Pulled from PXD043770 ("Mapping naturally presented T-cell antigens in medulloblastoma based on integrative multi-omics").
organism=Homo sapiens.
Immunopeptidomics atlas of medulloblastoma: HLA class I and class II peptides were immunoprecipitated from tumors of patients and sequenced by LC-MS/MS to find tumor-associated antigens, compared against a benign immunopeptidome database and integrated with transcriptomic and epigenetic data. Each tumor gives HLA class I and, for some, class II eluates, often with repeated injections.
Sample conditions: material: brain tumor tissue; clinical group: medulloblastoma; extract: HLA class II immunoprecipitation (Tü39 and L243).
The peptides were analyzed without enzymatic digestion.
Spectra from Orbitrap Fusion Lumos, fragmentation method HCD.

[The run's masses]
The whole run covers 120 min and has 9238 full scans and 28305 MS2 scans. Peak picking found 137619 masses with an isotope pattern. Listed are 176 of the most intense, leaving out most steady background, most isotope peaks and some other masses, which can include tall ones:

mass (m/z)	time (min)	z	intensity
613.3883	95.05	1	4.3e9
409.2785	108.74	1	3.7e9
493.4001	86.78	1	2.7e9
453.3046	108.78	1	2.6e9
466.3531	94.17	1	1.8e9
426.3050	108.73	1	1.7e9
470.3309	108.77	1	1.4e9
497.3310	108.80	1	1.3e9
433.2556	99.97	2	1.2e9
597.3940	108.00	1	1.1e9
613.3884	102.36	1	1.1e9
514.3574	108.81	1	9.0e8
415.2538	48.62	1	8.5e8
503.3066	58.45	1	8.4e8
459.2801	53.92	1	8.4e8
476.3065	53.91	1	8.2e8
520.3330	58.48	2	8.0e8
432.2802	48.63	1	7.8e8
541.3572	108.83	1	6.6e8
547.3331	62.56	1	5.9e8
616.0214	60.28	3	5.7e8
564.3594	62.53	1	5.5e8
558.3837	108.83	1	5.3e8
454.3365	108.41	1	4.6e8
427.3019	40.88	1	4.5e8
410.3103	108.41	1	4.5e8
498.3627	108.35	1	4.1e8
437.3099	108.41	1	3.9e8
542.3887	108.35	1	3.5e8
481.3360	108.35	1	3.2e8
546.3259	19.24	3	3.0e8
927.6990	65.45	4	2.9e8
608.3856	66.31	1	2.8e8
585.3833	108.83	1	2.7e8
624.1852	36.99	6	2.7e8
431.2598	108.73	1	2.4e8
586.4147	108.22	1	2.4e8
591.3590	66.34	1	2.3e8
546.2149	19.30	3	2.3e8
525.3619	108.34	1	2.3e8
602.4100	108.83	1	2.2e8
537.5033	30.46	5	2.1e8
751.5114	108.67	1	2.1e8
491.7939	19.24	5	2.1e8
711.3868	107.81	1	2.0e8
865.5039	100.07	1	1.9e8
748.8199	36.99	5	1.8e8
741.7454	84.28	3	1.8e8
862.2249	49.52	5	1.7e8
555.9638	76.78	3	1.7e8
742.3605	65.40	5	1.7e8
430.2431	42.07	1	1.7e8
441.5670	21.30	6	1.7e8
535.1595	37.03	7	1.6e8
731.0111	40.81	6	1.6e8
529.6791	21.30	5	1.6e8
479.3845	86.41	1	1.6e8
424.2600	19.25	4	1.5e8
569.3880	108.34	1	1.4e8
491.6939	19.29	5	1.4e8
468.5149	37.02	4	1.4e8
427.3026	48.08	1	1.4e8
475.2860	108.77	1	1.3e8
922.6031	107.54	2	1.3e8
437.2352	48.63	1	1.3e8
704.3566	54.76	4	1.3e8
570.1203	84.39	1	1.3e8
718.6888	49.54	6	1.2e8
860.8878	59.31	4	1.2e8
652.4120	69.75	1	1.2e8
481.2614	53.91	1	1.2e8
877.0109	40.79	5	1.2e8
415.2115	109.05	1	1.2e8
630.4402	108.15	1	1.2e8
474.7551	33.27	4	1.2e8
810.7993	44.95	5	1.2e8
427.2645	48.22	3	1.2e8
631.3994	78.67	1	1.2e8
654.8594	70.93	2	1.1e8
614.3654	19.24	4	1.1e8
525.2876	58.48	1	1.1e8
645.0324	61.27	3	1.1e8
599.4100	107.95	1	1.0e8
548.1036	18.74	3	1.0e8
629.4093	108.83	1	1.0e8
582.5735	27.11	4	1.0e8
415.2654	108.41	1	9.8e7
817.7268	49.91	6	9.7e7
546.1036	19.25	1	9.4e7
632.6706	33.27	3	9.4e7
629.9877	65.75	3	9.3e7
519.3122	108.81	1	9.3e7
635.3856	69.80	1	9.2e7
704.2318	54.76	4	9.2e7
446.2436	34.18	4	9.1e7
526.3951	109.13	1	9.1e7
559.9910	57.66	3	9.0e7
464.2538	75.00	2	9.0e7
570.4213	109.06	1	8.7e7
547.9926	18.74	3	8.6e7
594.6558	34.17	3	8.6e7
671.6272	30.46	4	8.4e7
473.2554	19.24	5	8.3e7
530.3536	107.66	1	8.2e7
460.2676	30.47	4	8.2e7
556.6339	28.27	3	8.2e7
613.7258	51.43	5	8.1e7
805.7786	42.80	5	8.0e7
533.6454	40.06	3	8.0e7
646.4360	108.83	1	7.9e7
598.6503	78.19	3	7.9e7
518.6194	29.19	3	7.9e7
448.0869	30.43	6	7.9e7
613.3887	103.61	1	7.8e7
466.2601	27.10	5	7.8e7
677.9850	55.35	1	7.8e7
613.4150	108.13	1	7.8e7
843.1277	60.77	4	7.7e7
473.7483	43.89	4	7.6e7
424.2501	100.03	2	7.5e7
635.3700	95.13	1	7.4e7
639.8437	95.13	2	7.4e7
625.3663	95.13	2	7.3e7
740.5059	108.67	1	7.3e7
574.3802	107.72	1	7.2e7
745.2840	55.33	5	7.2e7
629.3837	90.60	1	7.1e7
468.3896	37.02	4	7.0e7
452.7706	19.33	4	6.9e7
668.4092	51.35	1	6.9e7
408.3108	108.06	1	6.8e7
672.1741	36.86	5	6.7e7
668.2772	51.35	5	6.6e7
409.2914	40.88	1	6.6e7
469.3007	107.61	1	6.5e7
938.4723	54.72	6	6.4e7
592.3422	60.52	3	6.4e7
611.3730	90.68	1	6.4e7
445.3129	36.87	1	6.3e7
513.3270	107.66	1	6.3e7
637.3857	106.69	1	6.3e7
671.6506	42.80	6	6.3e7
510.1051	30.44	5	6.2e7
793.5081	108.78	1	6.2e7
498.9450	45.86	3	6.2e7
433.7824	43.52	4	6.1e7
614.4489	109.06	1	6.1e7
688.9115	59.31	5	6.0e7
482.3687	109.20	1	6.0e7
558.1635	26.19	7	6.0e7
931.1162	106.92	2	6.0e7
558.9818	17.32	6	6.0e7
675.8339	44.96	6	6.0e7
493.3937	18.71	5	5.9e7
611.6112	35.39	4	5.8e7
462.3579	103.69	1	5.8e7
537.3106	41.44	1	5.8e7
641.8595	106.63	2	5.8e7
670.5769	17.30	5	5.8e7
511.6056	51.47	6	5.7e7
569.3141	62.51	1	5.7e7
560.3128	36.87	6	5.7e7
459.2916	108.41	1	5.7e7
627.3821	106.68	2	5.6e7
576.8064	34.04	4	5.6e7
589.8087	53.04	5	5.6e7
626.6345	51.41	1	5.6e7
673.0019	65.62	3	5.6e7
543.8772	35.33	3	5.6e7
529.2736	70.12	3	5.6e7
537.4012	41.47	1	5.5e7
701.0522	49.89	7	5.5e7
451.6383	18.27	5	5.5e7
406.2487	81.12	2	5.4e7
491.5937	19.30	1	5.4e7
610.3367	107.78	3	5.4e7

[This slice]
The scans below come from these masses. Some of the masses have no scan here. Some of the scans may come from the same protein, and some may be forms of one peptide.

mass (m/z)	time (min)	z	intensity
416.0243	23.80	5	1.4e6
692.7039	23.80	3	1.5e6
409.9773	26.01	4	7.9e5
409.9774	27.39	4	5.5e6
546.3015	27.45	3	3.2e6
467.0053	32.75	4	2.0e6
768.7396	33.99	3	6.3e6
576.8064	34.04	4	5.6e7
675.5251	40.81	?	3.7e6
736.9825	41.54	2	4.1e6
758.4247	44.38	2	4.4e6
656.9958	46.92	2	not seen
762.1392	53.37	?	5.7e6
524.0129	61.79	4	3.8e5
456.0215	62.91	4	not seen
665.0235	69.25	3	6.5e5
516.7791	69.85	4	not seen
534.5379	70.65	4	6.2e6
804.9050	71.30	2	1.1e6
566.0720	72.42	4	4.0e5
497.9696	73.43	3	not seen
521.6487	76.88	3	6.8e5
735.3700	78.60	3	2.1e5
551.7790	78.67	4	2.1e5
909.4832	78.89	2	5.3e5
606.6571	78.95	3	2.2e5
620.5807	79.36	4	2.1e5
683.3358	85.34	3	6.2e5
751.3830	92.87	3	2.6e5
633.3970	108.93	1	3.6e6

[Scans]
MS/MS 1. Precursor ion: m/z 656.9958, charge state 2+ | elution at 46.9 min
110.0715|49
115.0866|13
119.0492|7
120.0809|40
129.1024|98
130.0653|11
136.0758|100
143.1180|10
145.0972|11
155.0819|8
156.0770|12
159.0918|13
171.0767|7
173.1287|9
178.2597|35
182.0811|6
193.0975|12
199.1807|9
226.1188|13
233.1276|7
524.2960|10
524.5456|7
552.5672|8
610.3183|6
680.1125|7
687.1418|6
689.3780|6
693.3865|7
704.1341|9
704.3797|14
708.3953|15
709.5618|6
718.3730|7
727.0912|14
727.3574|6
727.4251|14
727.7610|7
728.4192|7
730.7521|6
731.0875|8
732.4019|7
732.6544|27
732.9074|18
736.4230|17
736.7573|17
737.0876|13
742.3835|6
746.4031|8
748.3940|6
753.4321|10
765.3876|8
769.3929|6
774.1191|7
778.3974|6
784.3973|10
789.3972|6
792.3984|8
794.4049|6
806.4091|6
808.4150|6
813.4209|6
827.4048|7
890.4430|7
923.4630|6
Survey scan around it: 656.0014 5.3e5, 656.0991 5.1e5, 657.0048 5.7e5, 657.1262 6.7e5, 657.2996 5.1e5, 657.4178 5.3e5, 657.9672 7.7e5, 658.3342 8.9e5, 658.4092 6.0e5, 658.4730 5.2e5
Identified fragments: no ion series assigned
Peptide: no confident match

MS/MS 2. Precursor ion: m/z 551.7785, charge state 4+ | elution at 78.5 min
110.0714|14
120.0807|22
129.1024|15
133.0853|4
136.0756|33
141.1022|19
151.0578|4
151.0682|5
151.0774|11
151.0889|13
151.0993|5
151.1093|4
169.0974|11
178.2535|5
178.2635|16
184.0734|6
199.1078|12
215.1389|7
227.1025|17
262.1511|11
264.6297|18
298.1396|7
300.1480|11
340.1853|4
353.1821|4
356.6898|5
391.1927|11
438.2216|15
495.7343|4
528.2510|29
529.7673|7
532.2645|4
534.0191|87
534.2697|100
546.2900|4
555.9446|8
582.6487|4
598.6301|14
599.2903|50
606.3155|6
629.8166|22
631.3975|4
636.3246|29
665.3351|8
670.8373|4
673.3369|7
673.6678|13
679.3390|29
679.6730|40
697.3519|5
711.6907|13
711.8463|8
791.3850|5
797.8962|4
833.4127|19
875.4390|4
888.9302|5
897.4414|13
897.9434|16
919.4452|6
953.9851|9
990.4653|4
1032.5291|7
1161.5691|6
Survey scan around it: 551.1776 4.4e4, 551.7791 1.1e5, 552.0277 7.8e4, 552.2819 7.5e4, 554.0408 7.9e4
Identified fragments:
| m/z | ion |
|---|---|
| 262.1511 | y2 +SR |
| 391.1927 | y3 +E |
| 528.2510 | y4 +H |
| 264.6297 | y4^2+ |
| 599.2903 | y5 +A |
| 300.1480 | y5^2+ |
| 356.6898 | y6^2+ +L |
| 875.4390 | y7 +Y |
| 438.2216 | y7^2+ |
| 990.4653 | y8 +D |
| 495.7343 | y8^2+ |
| 797.8962 | y13^2+ |
| 532.2645 | y13^3+ |
| 833.4127 | y14^2+ +A |
| 555.9446 | y14^3+ |
| 897.4414 | y15^2+ +Q |
| 598.6301 | y15^3+ |
| 953.9851 | y16^2+ +L |
| 636.3246 | y16^3+ |
| 679.3390 | y17^3+ +E |
| 711.6907 | y18^3+ +P |
| 534.0191 | y18^4+ |
| 169.0974 | b2 +AP |
| 298.1396 | b3 +E |
| 665.3351 | b12^2+ |
| 888.9302 | y15-NH3^2+ |
| 151.0889 | b2-H2O |
| 141.1022 | a2 |
| 199.1078 | internal-PE-CO |
| 227.1025 | internal-PE |
| 340.1853 | internal-PEL |
| 110.0714 | imm(H) |
| 120.0807 | imm(F) |
| 136.0756 | imm(Y) |
| 534.2697 | y18^4+ 13C |
| 679.6730 | y17^3+ 13C |
| 897.9434 | y15^2+ 13C |
Peptide: APELQAVRMFADYLAHESR
Confidence: 99%
From: Coatomer subunit epsilon (COPE, O14579)

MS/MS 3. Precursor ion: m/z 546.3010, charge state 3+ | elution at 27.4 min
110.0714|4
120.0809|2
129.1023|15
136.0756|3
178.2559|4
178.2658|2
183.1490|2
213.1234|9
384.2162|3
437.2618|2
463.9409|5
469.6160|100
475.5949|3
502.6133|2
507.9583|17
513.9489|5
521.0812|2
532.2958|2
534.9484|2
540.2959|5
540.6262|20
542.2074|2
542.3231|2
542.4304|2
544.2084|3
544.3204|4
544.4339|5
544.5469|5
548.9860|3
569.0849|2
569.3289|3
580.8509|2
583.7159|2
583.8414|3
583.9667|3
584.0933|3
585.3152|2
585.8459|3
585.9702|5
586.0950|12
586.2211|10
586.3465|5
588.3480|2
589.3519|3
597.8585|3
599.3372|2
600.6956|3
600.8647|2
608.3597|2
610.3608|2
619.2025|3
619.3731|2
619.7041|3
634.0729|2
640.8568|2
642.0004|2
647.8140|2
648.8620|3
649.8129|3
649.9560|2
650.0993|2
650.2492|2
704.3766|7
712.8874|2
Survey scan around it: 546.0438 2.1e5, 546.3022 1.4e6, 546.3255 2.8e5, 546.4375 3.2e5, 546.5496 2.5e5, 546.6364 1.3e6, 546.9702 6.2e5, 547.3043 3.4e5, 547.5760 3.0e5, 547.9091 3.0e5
Identified fragments:
| m/z | ion |
|---|---|
| 213.1234 | y2 +PP |
| 384.2162 | y6^2+ |
| 569.3289 | y9^2+ +KIE |
| 469.6160 | y11^3+ +IR |
| 507.9583 | y12^3+ +D |
| 648.8620 | b10^2+ |
| 712.8874 | b11^2+ +Q |
| 704.3766 | b11-NH3^2+ |
| 540.2959 | precursor-H2O^3+ |
| 540.6262 | precursor-NH3^3+ |
Peptide: DDIRKIERNRQPP
Confidence: 90%
From: Serine/threonine-protein phosphatase 5 (PPP5C, P53041)

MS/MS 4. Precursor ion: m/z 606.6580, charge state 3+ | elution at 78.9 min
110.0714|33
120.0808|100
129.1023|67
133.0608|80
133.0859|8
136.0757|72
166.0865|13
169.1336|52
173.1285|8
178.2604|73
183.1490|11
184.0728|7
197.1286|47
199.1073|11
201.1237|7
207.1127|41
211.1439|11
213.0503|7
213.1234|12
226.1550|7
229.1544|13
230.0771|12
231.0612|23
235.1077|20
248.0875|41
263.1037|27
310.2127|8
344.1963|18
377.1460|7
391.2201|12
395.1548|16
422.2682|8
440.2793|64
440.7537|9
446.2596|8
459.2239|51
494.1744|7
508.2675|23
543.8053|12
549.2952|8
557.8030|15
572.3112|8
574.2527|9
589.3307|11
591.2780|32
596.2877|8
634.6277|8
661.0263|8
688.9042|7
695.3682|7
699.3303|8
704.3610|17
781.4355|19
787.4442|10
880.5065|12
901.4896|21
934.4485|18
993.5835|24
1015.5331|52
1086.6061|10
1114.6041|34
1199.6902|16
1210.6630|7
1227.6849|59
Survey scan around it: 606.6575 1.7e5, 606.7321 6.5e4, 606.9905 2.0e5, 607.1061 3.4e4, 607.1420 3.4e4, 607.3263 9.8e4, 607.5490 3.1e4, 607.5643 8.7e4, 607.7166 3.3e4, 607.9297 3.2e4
Identified fragments:
| m/z | ion |
|---|---|
| 133.0608 | y1 +N |
| 248.0875 | y2 +D |
| 395.1548 | y3 +F |
| 591.2780 | y5 +PV |
| 704.3610 | y6 +L |
| 235.1077 | b2 +AY |
| 787.4442 | b7 |
| 901.4896 | b8 +N |
| 1015.5331 | b9 +N |
| 508.2675 | b9^2+ |
| 1114.6041 | b10 +V |
| 557.8030 | b10^2+ |
| 1227.6849 | b11 +L |
| 230.0771 | y2-H2O |
| 231.0612 | y2-NH3 |
| 377.1460 | y3-H2O |
| 574.2527 | y5-NH3 |
| 549.2952 | b10-NH3^2+ |
| 1210.6630 | b11-NH3 |
| 207.1127 | a2 |
| 1086.6061 | a10 |
| 1199.6902 | a11 |
| 169.1336 | internal-PV-CO |
| 173.1285 | internal-IS-CO |
| 183.1490 | internal-LP-CO |
| 197.1286 | internal-PV |
| 201.1237 | internal-IS |
| 211.1439 | internal-LP |
| 263.1037 | internal-FD |
| 310.2127 | internal-VLP |
| 344.1963 | internal-PVF |
| 459.2239 | internal-PVFD |
| 120.0808 | imm(F) |
| 136.0757 | imm(Y) |
Peptide: AYPRISVNNVLPVFDN
Confidence: 99%
From: Cathepsin D (CTSD, P07339)

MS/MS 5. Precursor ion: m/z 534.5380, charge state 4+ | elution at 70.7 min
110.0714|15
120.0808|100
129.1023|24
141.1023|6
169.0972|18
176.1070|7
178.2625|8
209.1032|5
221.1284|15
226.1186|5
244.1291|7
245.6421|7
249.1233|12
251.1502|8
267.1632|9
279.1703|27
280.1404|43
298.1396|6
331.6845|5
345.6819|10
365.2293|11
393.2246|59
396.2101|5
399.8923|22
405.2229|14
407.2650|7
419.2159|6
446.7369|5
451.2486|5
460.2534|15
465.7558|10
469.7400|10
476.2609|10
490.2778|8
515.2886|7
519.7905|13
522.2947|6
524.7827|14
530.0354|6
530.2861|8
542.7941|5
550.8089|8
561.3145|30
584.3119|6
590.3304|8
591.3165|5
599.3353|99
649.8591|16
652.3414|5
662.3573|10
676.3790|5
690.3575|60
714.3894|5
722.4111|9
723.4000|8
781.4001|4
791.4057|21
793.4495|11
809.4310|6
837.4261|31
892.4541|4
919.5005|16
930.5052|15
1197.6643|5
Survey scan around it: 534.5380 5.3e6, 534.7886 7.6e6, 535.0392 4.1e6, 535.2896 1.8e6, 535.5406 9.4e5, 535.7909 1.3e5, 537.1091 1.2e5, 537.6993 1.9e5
Identified fragments:
| m/z | ion |
|---|---|
| 279.1703 | y2 +FL |
| 407.2650 | y3 +K |
| 522.2947 | y4 +D |
| 722.4111 | y6 +SL |
| 793.4495 | y7 +A |
| 930.5052 | y8 +H |
| 465.7558 | y8^2+ |
| 515.2886 | y9^2+ +V |
| 550.8089 | y10^2+ +A |
| 1197.6643 | y11 +P |
| 599.3353 | y11^2+ |
| 399.8923 | y11^3+ |
| 649.8591 | y12^2+ +T |
| 723.4000 | y13^2+ +F |
| 280.1404 | b3 +AAH |
| 393.2246 | b4 +L |
| 490.2778 | b5 +P |
| 245.6421 | b5^2+ |
| 561.3145 | b6 +A |
| 690.3575 | b7 +E |
| 345.6819 | b7^2+ |
| 837.4261 | b8 +F |
| 419.2159 | b8^2+ |
| 469.7400 | b9^2+ +T |
| 590.3304 | y11-H2O^2+ |
| 714.3894 | y13-H2O^2+ |
| 919.5005 | y17-H2O^2+ |
| 365.2293 | a4 |
| 662.3573 | a7 |
| 809.4310 | a8 |
| 530.0354 | precursor-H2O^4+ |
| 530.2861 | precursor-NH3^4+ |
| 141.1023 | internal-PA-CO |
| 169.0972 | internal-PA |
| 209.1032 | internal-AH |
| 221.1284 | internal-FT-CO |
| 244.1291 | internal-DK |
| 249.1233 | internal-FT |
| 251.1502 | internal-HL |
| 298.1396 | internal-PAE |
| 405.2229 | internal-PAVH |
| 476.2609 | internal-PAVHA |
| 110.0714 | imm(H) |
| 120.0808 | imm(F) |
Peptide: AAHLPAEFTPAVHASLDKFL
Confidence: 99%
From: Hemoglobin subunit alpha (HBA1, P69905) (or a close relative)

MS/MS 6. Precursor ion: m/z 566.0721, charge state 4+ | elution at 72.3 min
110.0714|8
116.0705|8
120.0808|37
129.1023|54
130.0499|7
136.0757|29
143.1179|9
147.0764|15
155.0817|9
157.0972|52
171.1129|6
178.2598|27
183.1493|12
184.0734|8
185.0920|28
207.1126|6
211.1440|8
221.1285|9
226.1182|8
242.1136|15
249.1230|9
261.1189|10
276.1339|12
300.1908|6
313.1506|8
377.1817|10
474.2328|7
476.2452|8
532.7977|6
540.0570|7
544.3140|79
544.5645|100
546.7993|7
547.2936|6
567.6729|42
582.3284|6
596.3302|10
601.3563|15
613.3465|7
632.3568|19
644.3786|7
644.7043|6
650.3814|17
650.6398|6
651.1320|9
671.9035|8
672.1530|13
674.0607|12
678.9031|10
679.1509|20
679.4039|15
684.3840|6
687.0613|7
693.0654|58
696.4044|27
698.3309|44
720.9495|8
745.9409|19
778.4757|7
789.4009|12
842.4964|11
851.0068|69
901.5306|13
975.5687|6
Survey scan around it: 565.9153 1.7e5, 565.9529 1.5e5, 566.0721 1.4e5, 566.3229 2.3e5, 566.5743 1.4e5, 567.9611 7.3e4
Identified fragments:
| m/z | ion |
|---|---|
| 147.0764 | y1 +Q |
| 261.1189 | y2 +N |
| 476.2452 | y4 +SK |
| 632.3568 | y10^2+ |
| 696.4044 | y11^2+ +K |
| 745.9409 | y12^2+ +V |
| 851.0068 | y14^2+ +PL |
| 567.6729 | y14^3+ |
| 901.5306 | y15^2+ +T |
| 601.3563 | y15^3+ |
| 650.3814 | y16^3+ +F |
| 674.0607 | y17^3+ +A |
| 693.0654 | y18^3+ +G |
| 544.3140 | y19^4+ +P |
| 185.0920 | b2 +SP |
| 242.1136 | b3 +G |
| 313.1506 | b4 +A |
| 130.0499 | y1-NH3 |
| 842.4964 | y14-NH3^2+ |
| 157.0972 | a2 |
| 155.0817 | internal-PG |
| 183.1493 | internal-PL-CO |
| 211.1440 | internal-PL |
| 221.1285 | internal-FT-CO |
| 226.1182 | internal-PGA |
| 249.1230 | internal-FT |
| 276.1339 | internal-GAF |
| 377.1817 | internal-GAFT |
| 474.2328 | internal-PGAFT |
| 120.0808 | imm(F) |
| 136.0757 | imm(Y) |
| 544.5645 | y19^4+ 13C |
Peptide: SPGAFTPLVKLERLYLSKNQ
Confidence: 99%
From: Decorin (DCN, P07585)

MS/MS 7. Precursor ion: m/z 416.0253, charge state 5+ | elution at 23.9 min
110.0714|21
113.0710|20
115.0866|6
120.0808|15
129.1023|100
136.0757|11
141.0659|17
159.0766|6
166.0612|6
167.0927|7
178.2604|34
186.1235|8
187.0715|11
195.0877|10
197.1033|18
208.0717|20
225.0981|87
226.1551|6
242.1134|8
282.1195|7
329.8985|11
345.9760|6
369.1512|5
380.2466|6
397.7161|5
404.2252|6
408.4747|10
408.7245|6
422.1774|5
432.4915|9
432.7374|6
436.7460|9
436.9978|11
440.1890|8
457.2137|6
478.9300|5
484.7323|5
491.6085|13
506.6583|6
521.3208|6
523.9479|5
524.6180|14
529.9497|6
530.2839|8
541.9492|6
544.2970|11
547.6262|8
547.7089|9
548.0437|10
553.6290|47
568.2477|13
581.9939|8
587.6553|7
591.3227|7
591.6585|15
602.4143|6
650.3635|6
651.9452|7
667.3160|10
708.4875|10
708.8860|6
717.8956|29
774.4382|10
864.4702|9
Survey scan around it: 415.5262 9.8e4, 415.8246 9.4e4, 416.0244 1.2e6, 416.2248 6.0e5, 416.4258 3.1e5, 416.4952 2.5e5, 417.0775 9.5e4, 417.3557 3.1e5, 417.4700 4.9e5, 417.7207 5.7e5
Identified fragments:
| m/z | ion |
|---|---|
| 225.0981 | b2 +SH |
| 282.1195 | b3 +G |
| 369.1512 | b4 +S |
| 440.1890 | b5 +A |
| 568.2477 | b6 +Q |
| 667.3160 | b7 +V |
| 491.6085 | b15^3+ |
| 529.9497 | b16^3+ +D |
| 553.6290 | b17^3+ +A |
| 591.3227 | b18^3+ +L |
| 187.0715 | y2-NH3 |
| 422.1774 | b5-H2O |
| 197.1033 | a2 |
| 110.0714 | imm(H) |
| 530.2839 | b16^3+ 13C |
Peptide: SHGSAQVKGHGKKVADALTNA
Confidence: 99%
From: Hemoglobin subunit alpha (HBA1, P69905) (or a close relative)

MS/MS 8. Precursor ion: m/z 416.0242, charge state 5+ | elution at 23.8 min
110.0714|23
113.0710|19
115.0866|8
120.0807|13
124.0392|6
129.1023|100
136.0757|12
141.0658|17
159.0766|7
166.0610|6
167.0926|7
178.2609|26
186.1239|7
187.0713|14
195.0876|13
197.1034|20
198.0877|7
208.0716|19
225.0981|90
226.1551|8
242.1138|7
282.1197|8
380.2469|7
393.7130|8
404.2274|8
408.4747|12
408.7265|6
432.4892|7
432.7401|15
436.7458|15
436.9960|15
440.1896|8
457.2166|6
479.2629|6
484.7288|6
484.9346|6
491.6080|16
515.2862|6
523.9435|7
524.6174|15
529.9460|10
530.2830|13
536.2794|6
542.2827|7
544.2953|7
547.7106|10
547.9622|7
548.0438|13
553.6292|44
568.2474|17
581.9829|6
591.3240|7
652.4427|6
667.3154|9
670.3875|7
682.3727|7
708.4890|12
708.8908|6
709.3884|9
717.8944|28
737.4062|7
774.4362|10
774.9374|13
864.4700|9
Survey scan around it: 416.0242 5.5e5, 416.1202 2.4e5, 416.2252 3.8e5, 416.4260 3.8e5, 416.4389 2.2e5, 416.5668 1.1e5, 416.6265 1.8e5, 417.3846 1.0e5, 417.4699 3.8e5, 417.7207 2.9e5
Same precursor as scan 7 and at about the same time. Recurring here: scan 7's b3, b5, b6, b7, b15^3+, b16^3+, b17^3+ and b18^3+.
Identified fragments:
| m/z | ion |
|---|---|
| 225.0981 | b2 +SH |
| 282.1197 | b3 +G |
| 440.1896 | b5 +SA |
| 568.2474 | b6 +Q |
| 667.3154 | b7 +V |
| 491.6080 | b15^3+ |
| 529.9460 | b16^3+ +D |
| 553.6292 | b17^3+ +A |
| 591.3240 | b18^3+ +L |
| 187.0713 | y2-NH3 |
| 197.1034 | a2 |
| 110.0714 | imm(H) |
| 530.2830 | b16^3+ 13C |
Peptide: SHGSAQVKGHGKKVADALTNA
Confidence: 90%
From: Hemoglobin subunit alpha (HBA1, P69905) (or a close relative)

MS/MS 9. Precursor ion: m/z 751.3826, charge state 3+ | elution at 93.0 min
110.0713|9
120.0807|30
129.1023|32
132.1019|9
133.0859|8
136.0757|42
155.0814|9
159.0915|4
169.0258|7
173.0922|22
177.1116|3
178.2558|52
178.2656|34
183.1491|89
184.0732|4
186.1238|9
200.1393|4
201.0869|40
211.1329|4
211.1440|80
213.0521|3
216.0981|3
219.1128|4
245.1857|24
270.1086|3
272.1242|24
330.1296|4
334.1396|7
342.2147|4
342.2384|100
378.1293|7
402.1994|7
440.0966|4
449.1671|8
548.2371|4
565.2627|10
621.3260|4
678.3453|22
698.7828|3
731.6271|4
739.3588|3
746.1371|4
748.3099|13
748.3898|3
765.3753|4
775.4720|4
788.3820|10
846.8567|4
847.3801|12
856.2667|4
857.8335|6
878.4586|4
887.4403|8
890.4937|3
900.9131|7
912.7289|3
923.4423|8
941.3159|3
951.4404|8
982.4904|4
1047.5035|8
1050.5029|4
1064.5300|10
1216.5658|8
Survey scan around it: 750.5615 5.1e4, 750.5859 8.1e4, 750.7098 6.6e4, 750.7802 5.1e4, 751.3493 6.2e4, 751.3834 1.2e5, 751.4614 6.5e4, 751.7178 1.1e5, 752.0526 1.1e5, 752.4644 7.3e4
Identified fragments:
| m/z | ion |
|---|---|
| 132.1019 | y1 +L |
| 245.1857 | y2 +L |
| 342.2384 | y3 +P |
| 201.0869 | b2 +AE |
| 272.1242 | b3 +A |
| 748.3099 | b7 |
| 847.3801 | b8 +V |
| 982.4904 | y18-NH3^2+ |
| 173.0922 | a2 |
| 330.1296 | internal-DDV |
| 334.1396 | internal-AFD |
| 378.1293 | internal-FDD |
| 402.1994 | internal-GKTD |
| 449.1671 | internal-AFDD |
| 120.0807 | imm(F) |
| 136.0757 | imm(Y) |
Peptide: AEAFDDVVGETVGKTDYIPLL
Confidence: 90%
From: Microtubule-associated protein 4 (MAP4, P27816)

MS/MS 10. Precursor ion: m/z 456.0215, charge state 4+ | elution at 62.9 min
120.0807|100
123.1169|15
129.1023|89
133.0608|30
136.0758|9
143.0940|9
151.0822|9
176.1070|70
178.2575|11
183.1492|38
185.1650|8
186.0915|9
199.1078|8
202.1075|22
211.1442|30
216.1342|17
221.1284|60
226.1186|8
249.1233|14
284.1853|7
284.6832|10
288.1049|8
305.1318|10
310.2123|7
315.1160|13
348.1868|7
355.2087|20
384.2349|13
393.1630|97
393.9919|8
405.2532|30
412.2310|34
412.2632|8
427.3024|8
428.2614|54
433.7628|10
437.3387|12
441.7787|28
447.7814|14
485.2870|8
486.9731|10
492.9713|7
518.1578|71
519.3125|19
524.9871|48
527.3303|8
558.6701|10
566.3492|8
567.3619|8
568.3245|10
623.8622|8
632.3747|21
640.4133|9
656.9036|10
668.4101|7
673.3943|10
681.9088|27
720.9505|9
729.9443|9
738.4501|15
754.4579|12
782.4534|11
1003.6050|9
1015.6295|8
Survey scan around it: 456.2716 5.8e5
Identified fragments:
| m/z | ion |
|---|---|
| 133.0608 | y1 +N |
| 348.1868 | y3 +SK |
| 568.3245 | y9^2+ |
| 632.3747 | y10^2+ +K |
| 681.9088 | y11^2+ +V |
| 738.4501 | y12^2+ +L |
| 524.9871 | y13^3+ +P |
| 393.9919 | y13^4+ |
| 558.6701 | y14^3+ +T |
| 249.1233 | b2 +FT |
| 623.8622 | y10-NH3^2+ |
| 673.3943 | y11-NH3^2+ |
| 729.9443 | y12-NH3^2+ |
| 668.4101 | b6-H2O |
| 221.1284 | a2 |
| 310.2123 | internal-PLV |
| 527.3303 | internal-KLER |
| 120.0807 | imm(F) |
| 136.0758 | imm(Y) |
Peptide: FTPLVKLERLYLSKN
Confidence: 98%
From: Decorin (DCN, P07585)

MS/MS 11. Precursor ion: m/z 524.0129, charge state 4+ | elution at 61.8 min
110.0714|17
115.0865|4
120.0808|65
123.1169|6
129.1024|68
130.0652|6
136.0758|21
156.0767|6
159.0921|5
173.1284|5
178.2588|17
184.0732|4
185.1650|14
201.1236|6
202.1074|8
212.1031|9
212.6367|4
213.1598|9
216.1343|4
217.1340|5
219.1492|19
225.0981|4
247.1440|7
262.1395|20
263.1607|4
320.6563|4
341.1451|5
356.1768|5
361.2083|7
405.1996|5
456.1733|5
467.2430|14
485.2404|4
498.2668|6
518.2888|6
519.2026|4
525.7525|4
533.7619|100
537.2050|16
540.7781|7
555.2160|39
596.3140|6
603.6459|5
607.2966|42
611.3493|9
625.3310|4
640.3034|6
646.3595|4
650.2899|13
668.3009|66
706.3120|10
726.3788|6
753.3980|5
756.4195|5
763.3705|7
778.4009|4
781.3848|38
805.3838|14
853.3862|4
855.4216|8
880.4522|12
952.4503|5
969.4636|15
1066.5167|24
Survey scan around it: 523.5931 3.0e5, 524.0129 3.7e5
Identified fragments:
| m/z | ion |
|---|---|
| 262.1395 | y2 +KD |
| 361.2083 | y3 +V |
| 498.2668 | y4 +H |
| 611.3493 | y5 +L |
| 726.3788 | y6 +D |
| 855.4216 | y7 +E |
| 969.4636 | y8 +N |
| 485.2404 | y8^2+ |
| 1066.5167 | y9 +P |
| 533.7619 | y9^2+ |
| 356.1768 | y9^3+ |
| 607.2966 | y10^2+ +F |
| 405.1996 | y10^3+ |
| 555.2160 | b6 |
| 668.3009 | b7 +I |
| 781.3848 | b8 +L |
| 880.4522 | b9 +V |
| 537.2050 | b6-H2O |
| 650.2899 | b7-H2O |
| 763.3705 | b8-H2O |
| 225.0981 | a2 |
| 640.3034 | a7 |
| 185.1650 | internal-LV-CO |
| 212.1031 | internal-PN |
| 213.1598 | internal-LV |
| 219.1492 | internal-VF-CO |
| 247.1440 | internal-VF |
| 341.1451 | internal-PNE |
| 456.1733 | internal-PNED |
| 706.3120 | internal-PNEDLH |
| 110.0714 | imm(H) |
| 120.0808 | imm(F) |
Peptide: DHGSTGILVFPNEDLHVKD
Confidence: 99%
From: Legumain (LGMN, Q99538)

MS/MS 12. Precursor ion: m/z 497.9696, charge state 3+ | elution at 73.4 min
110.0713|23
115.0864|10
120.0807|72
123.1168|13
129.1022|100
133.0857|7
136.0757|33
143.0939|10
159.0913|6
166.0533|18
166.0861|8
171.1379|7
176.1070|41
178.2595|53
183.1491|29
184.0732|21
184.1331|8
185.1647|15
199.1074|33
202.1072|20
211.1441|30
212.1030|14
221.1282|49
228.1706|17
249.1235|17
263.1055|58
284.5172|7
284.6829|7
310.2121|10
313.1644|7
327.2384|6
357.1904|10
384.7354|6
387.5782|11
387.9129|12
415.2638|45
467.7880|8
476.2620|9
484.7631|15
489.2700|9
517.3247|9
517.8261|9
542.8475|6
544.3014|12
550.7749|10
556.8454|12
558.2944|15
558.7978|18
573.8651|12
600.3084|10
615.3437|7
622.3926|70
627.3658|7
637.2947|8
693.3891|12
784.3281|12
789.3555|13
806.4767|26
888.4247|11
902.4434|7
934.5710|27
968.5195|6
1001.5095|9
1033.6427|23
Relative to scan 10, the neutral mass is about 329.17 Da lighter. Shared peaks include that scan's b2. Moved by the same mass, divided by the ion's charge: scan 10's y10^2+ to 467.7880 (y7^2+ here), y11^2+ to 517.3247 (y8^2+ here), y12^2+ to 573.8651 (y9^2+ here), y13^3+ to 415.2638 (y10^3+ here).
Identified fragments:
| m/z | ion |
|---|---|
| 693.3891 | y5 |
| 806.4767 | y6 +L |
| 934.5710 | y7 +K |
| 467.7880 | y7^2+ |
| 1033.6427 | y8 +V |
| 517.3247 | y8^2+ |
| 573.8651 | y9^2+ +L |
| 622.3926 | y10^2+ +P |
| 415.2638 | y10^3+ |
| 249.1235 | b2 +FT |
| 221.1282 | a2 |
| 310.2121 | internal-PLV |
| 120.0807 | imm(F) |
| 136.0757 | imm(Y) |
| 517.8261 | y8^2+ 13C |
Peptide: FTPLVKLERLYL
Confidence: 99%
From: Decorin (DCN, P07585)

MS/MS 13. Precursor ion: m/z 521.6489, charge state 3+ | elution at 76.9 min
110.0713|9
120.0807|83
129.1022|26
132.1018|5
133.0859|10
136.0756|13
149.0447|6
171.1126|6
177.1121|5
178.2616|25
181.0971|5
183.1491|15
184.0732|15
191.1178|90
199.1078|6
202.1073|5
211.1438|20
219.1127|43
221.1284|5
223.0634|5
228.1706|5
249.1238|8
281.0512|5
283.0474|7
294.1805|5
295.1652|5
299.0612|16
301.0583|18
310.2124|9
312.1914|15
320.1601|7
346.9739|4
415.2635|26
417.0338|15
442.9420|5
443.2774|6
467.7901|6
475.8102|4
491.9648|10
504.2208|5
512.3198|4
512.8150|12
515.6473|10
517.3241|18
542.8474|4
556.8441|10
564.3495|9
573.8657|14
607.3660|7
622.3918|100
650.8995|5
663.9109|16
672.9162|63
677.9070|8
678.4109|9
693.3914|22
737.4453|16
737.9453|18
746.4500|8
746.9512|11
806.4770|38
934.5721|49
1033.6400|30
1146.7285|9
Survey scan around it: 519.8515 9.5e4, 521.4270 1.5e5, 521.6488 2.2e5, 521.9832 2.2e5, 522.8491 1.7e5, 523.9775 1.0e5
Relative to scan 12, this peptide measures about 71.04 Da heavier. Recurring here: that scan's y6, y7, y7^2+, y8, y8^2+, y9^2+, y10^2+ and y10^3+. Shifted by that mass: scan 12's b2 to 320.1601 (b3 here).
Identified fragments:
| m/z | ion |
|---|---|
| 132.1018 | y1 +L |
| 295.1652 | y2 +Y |
| 564.3495 | y4 +RL |
| 693.3914 | y5 +E |
| 806.4770 | y6 +L |
| 934.5721 | y7 +K |
| 467.7901 | y7^2+ |
| 1033.6400 | y8 +V |
| 517.3241 | y8^2+ |
| 1146.7285 | y9 +L |
| 573.8657 | y9^2+ |
| 622.3918 | y10^2+ +P |
| 415.2635 | y10^3+ |
| 672.9162 | y11^2+ +T |
| 746.4500 | y12^2+ +F |
| 219.1127 | b2 +AF |
| 320.1601 | b3 +T |
| 663.9109 | y11-H2O^2+ |
| 737.4453 | y12-H2O^2+ |
| 191.1178 | a2 |
| 515.6473 | precursor-H2O^3+ |
| 171.1126 | internal-TP-CO |
| 181.0971 | internal-TP-H2O |
| 183.1491 | internal-PL-CO |
| 199.1078 | internal-TP |
| 211.1438 | internal-PL |
| 221.1284 | internal-FT-CO |
| 228.1706 | internal-VK |
| 249.1238 | internal-FT |
| 294.1805 | internal-TPL-H2O |
| 310.2124 | internal-PLV |
| 312.1914 | internal-TPL |
| 512.3198 | internal-LERL |
| 120.0807 | imm(F) |
| 136.0756 | imm(Y) |
| 737.9453 | y12-H2O^2+ 13C |
| 746.9512 | y12^2+ 13C |
Peptide: AFTPLVKLERLYL
Confidence: 99%
From: Decorin (DCN, P07585)

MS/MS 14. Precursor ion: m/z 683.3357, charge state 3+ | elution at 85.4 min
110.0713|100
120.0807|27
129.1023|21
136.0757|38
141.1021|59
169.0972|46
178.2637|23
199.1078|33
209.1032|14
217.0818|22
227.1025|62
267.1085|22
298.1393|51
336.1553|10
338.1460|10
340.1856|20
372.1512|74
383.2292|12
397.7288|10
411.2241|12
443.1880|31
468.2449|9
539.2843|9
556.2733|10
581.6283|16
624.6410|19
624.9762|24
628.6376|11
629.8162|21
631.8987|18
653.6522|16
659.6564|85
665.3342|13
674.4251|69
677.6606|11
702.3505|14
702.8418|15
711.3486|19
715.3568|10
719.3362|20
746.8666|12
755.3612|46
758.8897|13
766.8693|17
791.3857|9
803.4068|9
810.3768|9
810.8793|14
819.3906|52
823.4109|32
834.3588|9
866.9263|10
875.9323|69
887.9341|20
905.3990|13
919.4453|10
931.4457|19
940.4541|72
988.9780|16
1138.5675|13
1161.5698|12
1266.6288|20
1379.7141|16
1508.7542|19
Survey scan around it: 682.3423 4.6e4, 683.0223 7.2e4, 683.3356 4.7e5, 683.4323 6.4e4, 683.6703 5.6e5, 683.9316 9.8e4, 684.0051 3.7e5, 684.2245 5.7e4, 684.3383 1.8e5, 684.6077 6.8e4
Compared with scan 2, this peptide measures about 156.10 Da lighter. The peaks in common include scan 2's b2, b3 and b12^2+. Moved by the same mass, divided by the ion's charge: scan 2's y4 to 372.1512 (y3 here), y5 to 443.1880 (y4 here), y7 to 719.3362 (y6 here), y8 to 834.3588 (y7 here), y14^2+ to 755.3612 (y13^2+ here).
Identified fragments:
| m/z | ion |
|---|---|
| 372.1512 | y3 +HES |
| 443.1880 | y4 +A |
| 556.2733 | y5 +L |
| 719.3362 | y6 +Y |
| 834.3588 | y7 +D |
| 905.3990 | y8 +A |
| 755.3612 | y13^2+ |
| 819.3906 | y14^2+ +Q |
| 875.9323 | y15^2+ +L |
| 940.4541 | y16^2+ +E |
| 988.9780 | y17^2+ +P |
| 659.6564 | y17^3+ |
| 169.0972 | b2 +AP |
| 298.1393 | b3 +E |
| 411.2241 | b4 +L |
| 539.2843 | b5 +Q |
| 665.3342 | b12^2+ |
| 746.8666 | b13^2+ +Y |
| 803.4068 | b14^2+ +L |
| 217.0818 | y2-H2O |
| 810.8793 | y14-NH3^2+ |
| 866.9263 | y15-H2O^2+ |
| 931.4457 | y16-H2O^2+ |
| 141.1021 | a2 |
| 383.2292 | a4 |
| 677.6606 | precursor-NH3^3+ |
| 199.1078 | internal-PE-CO |
| 209.1032 | internal-AH |
| 227.1025 | internal-PE |
| 267.1085 | internal-HE |
| 338.1460 | internal-AHE |
| 340.1856 | internal-PEL |
| 468.2449 | internal-PELQ |
| 110.0713 | imm(H) |
| 120.0807 | imm(F) |
| 136.0757 | imm(Y) |
Peptide: APELQAVRMFADYLAHES
Confidence: 99%
From: Coatomer subunit epsilon (COPE, O14579)

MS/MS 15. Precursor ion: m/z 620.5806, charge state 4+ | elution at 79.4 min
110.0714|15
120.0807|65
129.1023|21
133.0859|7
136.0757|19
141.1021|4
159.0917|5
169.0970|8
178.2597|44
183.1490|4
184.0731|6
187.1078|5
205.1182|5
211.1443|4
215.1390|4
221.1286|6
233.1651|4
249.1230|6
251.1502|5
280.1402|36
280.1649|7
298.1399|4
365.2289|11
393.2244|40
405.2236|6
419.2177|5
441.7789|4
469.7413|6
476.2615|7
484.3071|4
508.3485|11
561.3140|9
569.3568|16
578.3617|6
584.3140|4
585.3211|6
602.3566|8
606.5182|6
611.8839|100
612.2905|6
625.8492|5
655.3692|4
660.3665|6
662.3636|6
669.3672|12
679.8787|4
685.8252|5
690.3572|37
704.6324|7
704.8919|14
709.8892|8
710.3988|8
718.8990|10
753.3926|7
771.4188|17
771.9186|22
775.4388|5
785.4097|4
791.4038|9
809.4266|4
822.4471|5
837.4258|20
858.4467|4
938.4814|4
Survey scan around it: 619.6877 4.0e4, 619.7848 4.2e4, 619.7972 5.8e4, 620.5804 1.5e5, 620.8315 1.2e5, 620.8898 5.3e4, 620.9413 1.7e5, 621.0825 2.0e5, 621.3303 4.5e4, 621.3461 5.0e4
Compared with scan 5, the neutral mass is about 344.17 Da heavier. The peaks in common include scan 5's b3, b4, b6, b7, b8, b8^2+ and b9^2+. Moved by the same mass, divided by the ion's charge: scan 5's y11^2+ to 771.4188 (y15^2+ here).
Identified fragments:
| m/z | ion |
|---|---|
| 205.1182 | y2 +VS |
| 771.4188 | y15^2+ |
| 280.1402 | b3 +AAH |
| 393.2244 | b4 +L |
| 561.3140 | b6 +PA |
| 690.3572 | b7 +E |
| 837.4258 | b8 +F |
| 419.2177 | b8^2+ |
| 938.4814 | b9 +T |
| 469.7413 | b9^2+ |
| 187.1078 | y2-H2O |
| 365.2289 | a4 |
| 662.3636 | a7 |
| 809.4266 | a8 |
| 298.1399 | internal-PAE |
| 405.2236 | internal-PAVH |
| 476.2615 | internal-PAVHA |
| 110.0714 | imm(H) |
| 120.0807 | imm(F) |
| 771.9186 | y15^2+ 13C |
Peptide: AAHLPAEFTPAVHASLDKFLASVS
Confidence: 90%
From: Hemoglobin subunit alpha (HBA1, P69905) (or a close relative)

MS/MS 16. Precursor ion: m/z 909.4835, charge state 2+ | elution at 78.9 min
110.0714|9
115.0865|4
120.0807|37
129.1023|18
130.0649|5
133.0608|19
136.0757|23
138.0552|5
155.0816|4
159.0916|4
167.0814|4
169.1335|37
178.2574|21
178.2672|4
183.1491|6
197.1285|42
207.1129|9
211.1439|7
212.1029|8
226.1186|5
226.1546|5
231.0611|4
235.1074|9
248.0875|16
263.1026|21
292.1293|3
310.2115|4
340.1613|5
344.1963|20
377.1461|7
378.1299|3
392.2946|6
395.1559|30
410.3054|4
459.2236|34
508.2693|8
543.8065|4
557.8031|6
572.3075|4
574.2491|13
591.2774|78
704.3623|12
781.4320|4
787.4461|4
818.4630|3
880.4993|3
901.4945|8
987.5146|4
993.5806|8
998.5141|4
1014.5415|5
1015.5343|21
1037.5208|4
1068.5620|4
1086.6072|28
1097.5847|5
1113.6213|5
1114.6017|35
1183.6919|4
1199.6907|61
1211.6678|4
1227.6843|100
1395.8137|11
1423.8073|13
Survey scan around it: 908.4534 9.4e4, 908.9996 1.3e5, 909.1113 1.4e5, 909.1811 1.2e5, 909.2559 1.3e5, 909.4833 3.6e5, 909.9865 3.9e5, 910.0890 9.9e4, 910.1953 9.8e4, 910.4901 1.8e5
The same neutral mass as scan 4, at another charge and at about the same time. The peaks in common include that scan's b10, b10^2+, b11, y1, y2, y3, y5 and y6.
Identified fragments:
| m/z | ion |
|---|---|
| 133.0608 | y1 +N |
| 248.0875 | y2 +D |
| 395.1559 | y3 +F |
| 591.2774 | y5 +PV |
| 704.3623 | y6 +L |
| 235.1074 | b2 +AY |
| 787.4461 | b7 |
| 901.4945 | b8 +N |
| 1015.5343 | b9 +N |
| 508.2693 | b9^2+ |
| 1114.6017 | b10 +V |
| 557.8031 | b10^2+ |
| 1227.6843 | b11 +L |
| 1423.8073 | b13 +PV |
| 231.0611 | y2-NH3 |
| 377.1461 | y3-H2O |
| 378.1299 | y3-NH3 |
| 574.2491 | y5-NH3 |
| 998.5141 | b9-NH3 |
| 207.1129 | a2 |
| 1086.6072 | a10 |
| 1199.6907 | a11 |
| 1395.8137 | a13 |
| 169.1335 | internal-PV-CO |
| 183.1491 | internal-LP-CO |
| 197.1285 | internal-PV |
| 211.1439 | internal-LP |
| 263.1026 | internal-FD |
| 310.2115 | internal-VLP |
| 344.1963 | internal-PVF |
| 459.2236 | internal-PVFD |
| 120.0807 | imm(F) |
| 136.0757 | imm(Y) |
Peptide: AYPRISVNNVLPVFDN
Confidence: 99%
From: Cathepsin D (CTSD, P07339)

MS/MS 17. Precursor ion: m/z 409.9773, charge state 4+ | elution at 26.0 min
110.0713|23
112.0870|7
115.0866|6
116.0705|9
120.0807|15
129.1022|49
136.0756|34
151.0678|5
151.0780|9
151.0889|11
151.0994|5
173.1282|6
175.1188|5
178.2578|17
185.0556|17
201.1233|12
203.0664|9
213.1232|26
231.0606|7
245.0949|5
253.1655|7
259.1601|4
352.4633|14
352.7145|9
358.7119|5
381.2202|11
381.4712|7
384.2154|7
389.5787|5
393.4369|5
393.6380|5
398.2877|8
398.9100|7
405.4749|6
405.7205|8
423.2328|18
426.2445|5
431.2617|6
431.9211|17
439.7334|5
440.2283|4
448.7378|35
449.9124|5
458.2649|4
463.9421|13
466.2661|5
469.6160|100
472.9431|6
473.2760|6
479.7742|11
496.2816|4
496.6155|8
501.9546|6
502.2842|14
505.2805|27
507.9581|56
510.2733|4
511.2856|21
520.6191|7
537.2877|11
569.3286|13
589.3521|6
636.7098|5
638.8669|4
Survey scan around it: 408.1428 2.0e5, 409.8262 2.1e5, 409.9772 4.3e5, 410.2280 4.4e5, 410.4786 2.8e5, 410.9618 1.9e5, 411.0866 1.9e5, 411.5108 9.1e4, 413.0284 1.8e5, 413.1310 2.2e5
The same neutral mass as scan 3, in a different charge state. The peaks in common include that scan's y2, y6^2+, y9^2+, y11^3+ and y12^3+.
Identified fragments:
| m/z | ion |
|---|---|
| 116.0705 | y1 +P |
| 213.1232 | y2 +P |
| 384.2154 | y6^2+ |
| 448.7378 | y7^2+ +E |
| 505.2805 | y8^2+ +I |
| 569.3286 | y9^2+ +K |
| 431.9211 | y10^3+ +R |
| 469.6160 | y11^3+ +I |
| 352.4633 | y11^4+ |
| 507.9581 | y12^3+ +D |
| 381.2202 | y12^4+ |
| 231.0606 | b2 +DD |
| 439.7334 | y7-H2O^2+ |
| 440.2283 | y7-NH3^2+ |
| 638.8669 | y10-NH3^2+ |
| 203.0664 | a2 |
| 405.4749 | precursor-H2O^4+ |
| 405.7205 | precursor-NH3^4+ |
| 398.2877 | internal-IRK |
| 112.0870 | imm(R-NH3) |
| 352.7145 | y11^4+ 13C |
| 381.4712 | y12^4+ 13C |
Peptide: DDIRKIERNRQPP
Confidence: 99%
From: Serine/threonine-protein phosphatase 5 (PPP5C, P53041)

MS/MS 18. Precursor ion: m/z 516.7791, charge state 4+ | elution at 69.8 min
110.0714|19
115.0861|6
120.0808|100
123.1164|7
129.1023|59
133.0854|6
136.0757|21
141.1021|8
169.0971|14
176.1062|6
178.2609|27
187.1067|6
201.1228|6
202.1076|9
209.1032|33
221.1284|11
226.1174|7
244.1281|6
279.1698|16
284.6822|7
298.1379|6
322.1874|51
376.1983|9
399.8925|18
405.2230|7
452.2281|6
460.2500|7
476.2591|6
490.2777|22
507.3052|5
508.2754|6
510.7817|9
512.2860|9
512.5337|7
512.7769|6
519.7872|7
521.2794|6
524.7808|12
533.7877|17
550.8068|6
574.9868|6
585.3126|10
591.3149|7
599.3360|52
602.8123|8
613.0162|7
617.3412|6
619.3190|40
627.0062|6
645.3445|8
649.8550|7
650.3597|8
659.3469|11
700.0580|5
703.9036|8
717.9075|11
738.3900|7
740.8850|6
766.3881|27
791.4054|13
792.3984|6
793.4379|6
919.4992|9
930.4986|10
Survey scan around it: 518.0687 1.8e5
Against scan 5, this peptide measures about 71.04 Da lighter. The peaks in common include scan 5's y2, y7, y8, y10^2+, y11^2+, y11^3+ and y12^2+. Shifted by that mass: scan 5's b3 to 209.1032 (b2 here), b4 to 322.1874 (b3 here), b6 to 490.2777 (b5 here), b7 to 619.3190 (b6 here), b8 to 766.3881 (b7 here).
Identified fragments:
| m/z | ion |
|---|---|
| 279.1698 | y2 +FL |
| 793.4379 | y7 |
| 930.4986 | y8 +H |
| 550.8068 | y10^2+ +AV |
| 599.3360 | y11^2+ +P |
| 399.8925 | y11^3+ |
| 649.8550 | y12^2+ +T |
| 209.1032 | b2 +AH |
| 322.1874 | b3 +L |
| 490.2777 | b5 +PA |
| 619.3190 | b6 +E |
| 766.3881 | b7 +F |
| 919.4992 | y17-H2O^2+ |
| 738.3900 | a7 |
| 141.1021 | internal-PA-CO |
| 169.0971 | internal-PA |
| 201.1228 | internal-SL |
| 244.1281 | internal-DK |
| 298.1379 | internal-PAE |
| 405.2230 | internal-PAVH |
| 476.2591 | internal-PAVHA |
| 110.0714 | imm(H) |
| 120.0808 | imm(F) |
| 650.3597 | y12^2+ 13C |
Peptide: AHLPAEFTPAVHASLDKFL
Confidence: 99%
From: Hemoglobin subunit alpha (HBA1, P69905) (or a close relative)

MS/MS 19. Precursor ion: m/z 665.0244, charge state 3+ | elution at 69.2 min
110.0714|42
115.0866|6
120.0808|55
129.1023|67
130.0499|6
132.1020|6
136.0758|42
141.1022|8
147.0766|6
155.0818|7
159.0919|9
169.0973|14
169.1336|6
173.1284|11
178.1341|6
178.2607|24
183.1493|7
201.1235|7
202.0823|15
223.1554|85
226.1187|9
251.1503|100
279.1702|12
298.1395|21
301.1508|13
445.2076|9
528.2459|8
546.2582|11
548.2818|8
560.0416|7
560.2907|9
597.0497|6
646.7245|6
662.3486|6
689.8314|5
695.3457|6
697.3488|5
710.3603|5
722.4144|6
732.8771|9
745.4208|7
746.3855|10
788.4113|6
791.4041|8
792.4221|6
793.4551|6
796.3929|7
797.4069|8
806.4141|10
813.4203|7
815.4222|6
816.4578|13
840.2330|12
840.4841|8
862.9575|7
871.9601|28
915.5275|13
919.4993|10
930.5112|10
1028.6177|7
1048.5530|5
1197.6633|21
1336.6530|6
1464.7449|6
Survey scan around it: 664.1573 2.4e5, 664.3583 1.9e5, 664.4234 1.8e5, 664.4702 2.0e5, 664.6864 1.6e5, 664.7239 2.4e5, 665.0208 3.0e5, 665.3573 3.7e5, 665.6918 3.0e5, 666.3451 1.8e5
Compared with scan 18, this peptide measures about 71.04 Da lighter. Shared peaks include scan 18's y2, y7 and y8. Moved by the same mass: that scan's b3 to 251.1503 (b2 here), b6 to 548.2818 (b5 here), b7 to 695.3457 (b6 here).
Identified fragments:
| m/z | ion |
|---|---|
| 132.1020 | y1 +L |
| 279.1702 | y2 +F |
| 722.4144 | y6 |
| 793.4551 | y7 +A |
| 930.5112 | y8 +H |
| 1197.6633 | y11 +PAV |
| 871.9601 | y16^2+ |
| 251.1503 | b2 +HL |
| 548.2818 | b5 +PAE |
| 695.3457 | b6 +F |
| 796.3929 | b7 +T |
| 862.9575 | y16-H2O^2+ |
| 919.4993 | y17-H2O^2+ |
| 223.1554 | a2 |
| 141.1022 | internal-PA-CO |
| 169.0973 | internal-PA |
| 173.1284 | internal-SL-CO |
| 201.1235 | internal-SL |
| 298.1395 | internal-PAE |
| 445.2076 | internal-PAEF |
| 546.2582 | internal-PAEFT |
| 110.0714 | imm(H) |
| 120.0808 | imm(F) |
Peptide: HLPAEFTPAVHASLDKFL
Confidence: 99%
From: Hemoglobin subunit alpha (HBA1, P69905) (or a close relative)

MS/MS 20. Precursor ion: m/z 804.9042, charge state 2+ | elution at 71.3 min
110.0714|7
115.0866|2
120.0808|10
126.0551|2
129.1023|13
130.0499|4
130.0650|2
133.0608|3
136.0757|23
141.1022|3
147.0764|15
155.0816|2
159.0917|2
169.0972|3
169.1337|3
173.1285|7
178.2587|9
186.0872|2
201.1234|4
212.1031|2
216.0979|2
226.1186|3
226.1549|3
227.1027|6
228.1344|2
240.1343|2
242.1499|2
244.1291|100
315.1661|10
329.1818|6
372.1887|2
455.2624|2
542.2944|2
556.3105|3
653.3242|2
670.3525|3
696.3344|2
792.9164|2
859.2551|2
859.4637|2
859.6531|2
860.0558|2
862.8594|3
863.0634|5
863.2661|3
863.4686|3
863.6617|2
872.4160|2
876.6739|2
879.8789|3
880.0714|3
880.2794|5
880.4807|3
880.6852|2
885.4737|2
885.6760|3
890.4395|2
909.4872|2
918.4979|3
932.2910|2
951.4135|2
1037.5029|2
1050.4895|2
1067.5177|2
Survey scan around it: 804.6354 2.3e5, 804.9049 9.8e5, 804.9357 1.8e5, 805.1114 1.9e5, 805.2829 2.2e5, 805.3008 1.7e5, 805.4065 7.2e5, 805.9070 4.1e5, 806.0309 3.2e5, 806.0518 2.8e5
Identified fragments:
| m/z | ion |
|---|---|
| 147.0764 | y1 +Q |
| 244.1291 | y2 +P |
| 315.1661 | y3 +A |
| 542.2944 | y5 +IN |
| 201.1234 | b2 +SL |
| 329.1818 | b3 +Q |
| 696.3344 | b6 +FGY |
| 1067.5177 | b10 |
| 130.0499 | y1-NH3 |
| 226.1186 | y2-H2O |
| 227.1027 | y2-NH3 |
| 951.4135 | b9-NH3 |
| 1050.4895 | b10-NH3 |
| 173.1285 | a2 |
| 141.1022 | internal-AP-CO |
| 169.0972 | internal-AP |
| 186.0872 | internal-NA |
| 216.0979 | internal-NT |
| 228.1344 | internal-IN |
| 242.1499 | internal-LQ |
| 372.1887 | internal-NTGV |
| 120.0808 | imm(F) |
| 136.0757 | imm(Y) |
Peptide: SLQFGYNTGVINAPQ
Confidence: 99%
From: Solute carrier family 2, facilitated glucose transporter member 1 (SLC2A1, P11166)

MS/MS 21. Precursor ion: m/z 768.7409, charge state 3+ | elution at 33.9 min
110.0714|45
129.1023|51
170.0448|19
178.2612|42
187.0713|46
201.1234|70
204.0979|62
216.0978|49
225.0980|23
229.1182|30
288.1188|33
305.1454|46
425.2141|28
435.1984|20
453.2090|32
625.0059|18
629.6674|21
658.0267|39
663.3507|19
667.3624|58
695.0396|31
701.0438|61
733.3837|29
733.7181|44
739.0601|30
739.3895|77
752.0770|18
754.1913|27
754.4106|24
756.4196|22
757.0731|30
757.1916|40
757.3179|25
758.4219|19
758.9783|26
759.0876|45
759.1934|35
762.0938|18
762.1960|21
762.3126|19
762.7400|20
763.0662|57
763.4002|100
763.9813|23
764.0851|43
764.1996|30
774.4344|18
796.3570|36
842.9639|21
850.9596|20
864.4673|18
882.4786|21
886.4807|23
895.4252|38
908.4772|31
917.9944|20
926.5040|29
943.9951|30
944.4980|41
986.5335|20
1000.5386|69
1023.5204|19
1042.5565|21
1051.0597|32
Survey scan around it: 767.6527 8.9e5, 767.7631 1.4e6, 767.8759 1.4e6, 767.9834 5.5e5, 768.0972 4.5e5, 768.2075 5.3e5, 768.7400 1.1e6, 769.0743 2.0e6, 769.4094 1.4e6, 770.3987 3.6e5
Compared with scan 7, this peptide measures about 228.11 Da heavier. Shifted by that mass: scan 7's b2 to 453.2090 (b4 here), b6 to 796.3570 (b8 here), b7 to 895.4252 (b9 here).
Identified fragments:
| m/z | ion |
|---|---|
| 204.0979 | y2 +NA |
| 305.1454 | y3 +T |
| 926.5040 | y19^2+ |
| 229.1182 | b2 +DL |
| 453.2090 | b4 +SH |
| 796.3570 | b8 |
| 895.4252 | b9 +V |
| 1023.5204 | b10 +K |
| 850.9596 | b17^2+ |
| 908.4772 | b18^2+ +D |
| 943.9951 | b19^2+ +A |
| 1000.5386 | b20^2+ +L |
| 1051.0597 | b21^2+ +T |
| 187.0713 | y2-NH3 |
| 288.1188 | y3-NH3 |
| 917.9944 | y19-NH3^2+ |
| 435.1984 | b4-H2O |
| 1042.5565 | b21-NH3^2+ |
| 201.1234 | a2 |
| 425.2141 | a4 |
| 762.7400 | precursor-H2O^3+ |
| 763.0662 | precursor-NH3^3+ |
| 216.0978 | internal-GSA |
| 110.0714 | imm(H) |
| 763.4002 | precursor-NH3^3+ 13C |
| 944.4980 | b19^2+ 13C |
Peptide: DLSHGSAQVKGHGKKVADALTNA
Confidence: 90%
From: Hemoglobin subunit alpha (HBA1, P69905) (or a close relative)

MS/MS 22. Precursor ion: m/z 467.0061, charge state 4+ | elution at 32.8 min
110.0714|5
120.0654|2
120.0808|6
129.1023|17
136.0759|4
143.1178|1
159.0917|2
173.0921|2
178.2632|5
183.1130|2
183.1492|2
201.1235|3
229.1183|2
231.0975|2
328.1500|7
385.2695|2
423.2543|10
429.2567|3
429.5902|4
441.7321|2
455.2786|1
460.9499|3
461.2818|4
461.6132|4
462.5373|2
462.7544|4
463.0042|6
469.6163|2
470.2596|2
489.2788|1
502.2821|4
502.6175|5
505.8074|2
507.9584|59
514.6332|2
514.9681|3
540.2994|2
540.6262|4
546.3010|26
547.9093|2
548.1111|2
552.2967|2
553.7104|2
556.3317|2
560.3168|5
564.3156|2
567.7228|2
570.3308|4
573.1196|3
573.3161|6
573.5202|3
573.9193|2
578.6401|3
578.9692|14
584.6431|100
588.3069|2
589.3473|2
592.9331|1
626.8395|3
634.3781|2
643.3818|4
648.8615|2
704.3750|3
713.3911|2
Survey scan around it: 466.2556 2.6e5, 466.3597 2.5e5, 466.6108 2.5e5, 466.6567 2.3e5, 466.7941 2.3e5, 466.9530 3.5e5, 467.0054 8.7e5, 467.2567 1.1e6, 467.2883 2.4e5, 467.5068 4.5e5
Identified fragments:
| m/z | ion |
|---|---|
| 231.0975 | y2 +PD |
| 328.1500 | y3 +P |
| 441.7321 | y7^2+ |
| 626.8395 | y10^2+ +KIE |
| 470.2596 | y11^3+ +R |
| 507.9584 | y12^3+ +I |
| 546.3010 | y13^3+ +D |
| 584.6431 | y14^3+ +D |
| 229.1183 | b2 +LD |
| 570.3308 | b9^2+ |
| 201.1235 | a2 |
Peptide: LDDIRKIERNRQPPD
Confidence: 99%
From: Serine/threonine-protein phosphatase 5 (PPP5C, P53041)

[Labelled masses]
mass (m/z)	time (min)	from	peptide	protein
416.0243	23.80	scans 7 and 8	SHGSAQVKGHGKKVADALTNA	HBA1 (or a close relative)
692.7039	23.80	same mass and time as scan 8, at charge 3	SHGSAQVKGHGKKVADALTNA	HBA1 (or a close relative)
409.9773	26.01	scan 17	DDIRKIERNRQPP	PPP5C
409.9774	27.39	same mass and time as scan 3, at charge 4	DDIRKIERNRQPP	PPP5C
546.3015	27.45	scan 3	DDIRKIERNRQPP	PPP5C
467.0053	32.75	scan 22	LDDIRKIERNRQPPD	PPP5C
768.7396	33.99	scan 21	DLSHGSAQVKGHGKKVADALTNA	HBA1 (or a close relative)
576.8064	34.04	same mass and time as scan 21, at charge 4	DLSHGSAQVKGHGKKVADALTNA	HBA1 (or a close relative)
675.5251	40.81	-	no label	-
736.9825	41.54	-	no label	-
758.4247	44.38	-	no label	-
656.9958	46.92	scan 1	no label	-
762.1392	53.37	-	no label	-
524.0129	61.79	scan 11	DHGSTGILVFPNEDLHVKD	LGMN
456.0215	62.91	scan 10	FTPLVKLERLYLSKN	DCN
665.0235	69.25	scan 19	HLPAEFTPAVHASLDKFL	HBA1 (or a close relative)
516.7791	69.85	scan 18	AHLPAEFTPAVHASLDKFL	HBA1 (or a close relative)
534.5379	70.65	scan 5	AAHLPAEFTPAVHASLDKFL	HBA1 (or a close relative)
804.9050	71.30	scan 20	SLQFGYNTGVINAPQ	SLC2A1
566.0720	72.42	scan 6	SPGAFTPLVKLERLYLSKNQ	DCN
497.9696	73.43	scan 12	FTPLVKLERLYL	DCN
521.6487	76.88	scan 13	AFTPLVKLERLYL	DCN
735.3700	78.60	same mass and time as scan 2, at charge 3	APELQAVRMFADYLAHESR	COPE
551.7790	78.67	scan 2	APELQAVRMFADYLAHESR	COPE
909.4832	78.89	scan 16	AYPRISVNNVLPVFDN	CTSD
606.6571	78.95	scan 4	AYPRISVNNVLPVFDN	CTSD
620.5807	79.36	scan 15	AAHLPAEFTPAVHASLDKFLASVS	HBA1 (or a close relative)
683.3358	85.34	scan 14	APELQAVRMFADYLAHES	COPE
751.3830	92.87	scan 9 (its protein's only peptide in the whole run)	AEAFDDVVGETVGKTDYIPLL	MAP4 (rests on one peptide)
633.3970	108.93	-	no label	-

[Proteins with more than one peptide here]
- Scans 2 and 14: 2 peptides of Coatomer subunit epsilon (COPE, O14579). These scans cover residues 78-96 of its 308 residues.
- Scans 3, 17 and 22: 2 peptides of Serine/threonine-protein phosphatase 5 (PPP5C, P53041). These scans cover residues 363-377 of its 499 residues.
- Scans 5, 7, 8, 15, 18, 19 and 21: 6 peptides of Hemoglobin subunit alpha (HBA1, P69905). These scans cover residues 48-70 and 111-134 of its 142 residues.
- Scans 6, 10, 12 and 13: 4 peptides of Decorin (DCN, P07585). These scans cover residues 121-140 of its 359 residues.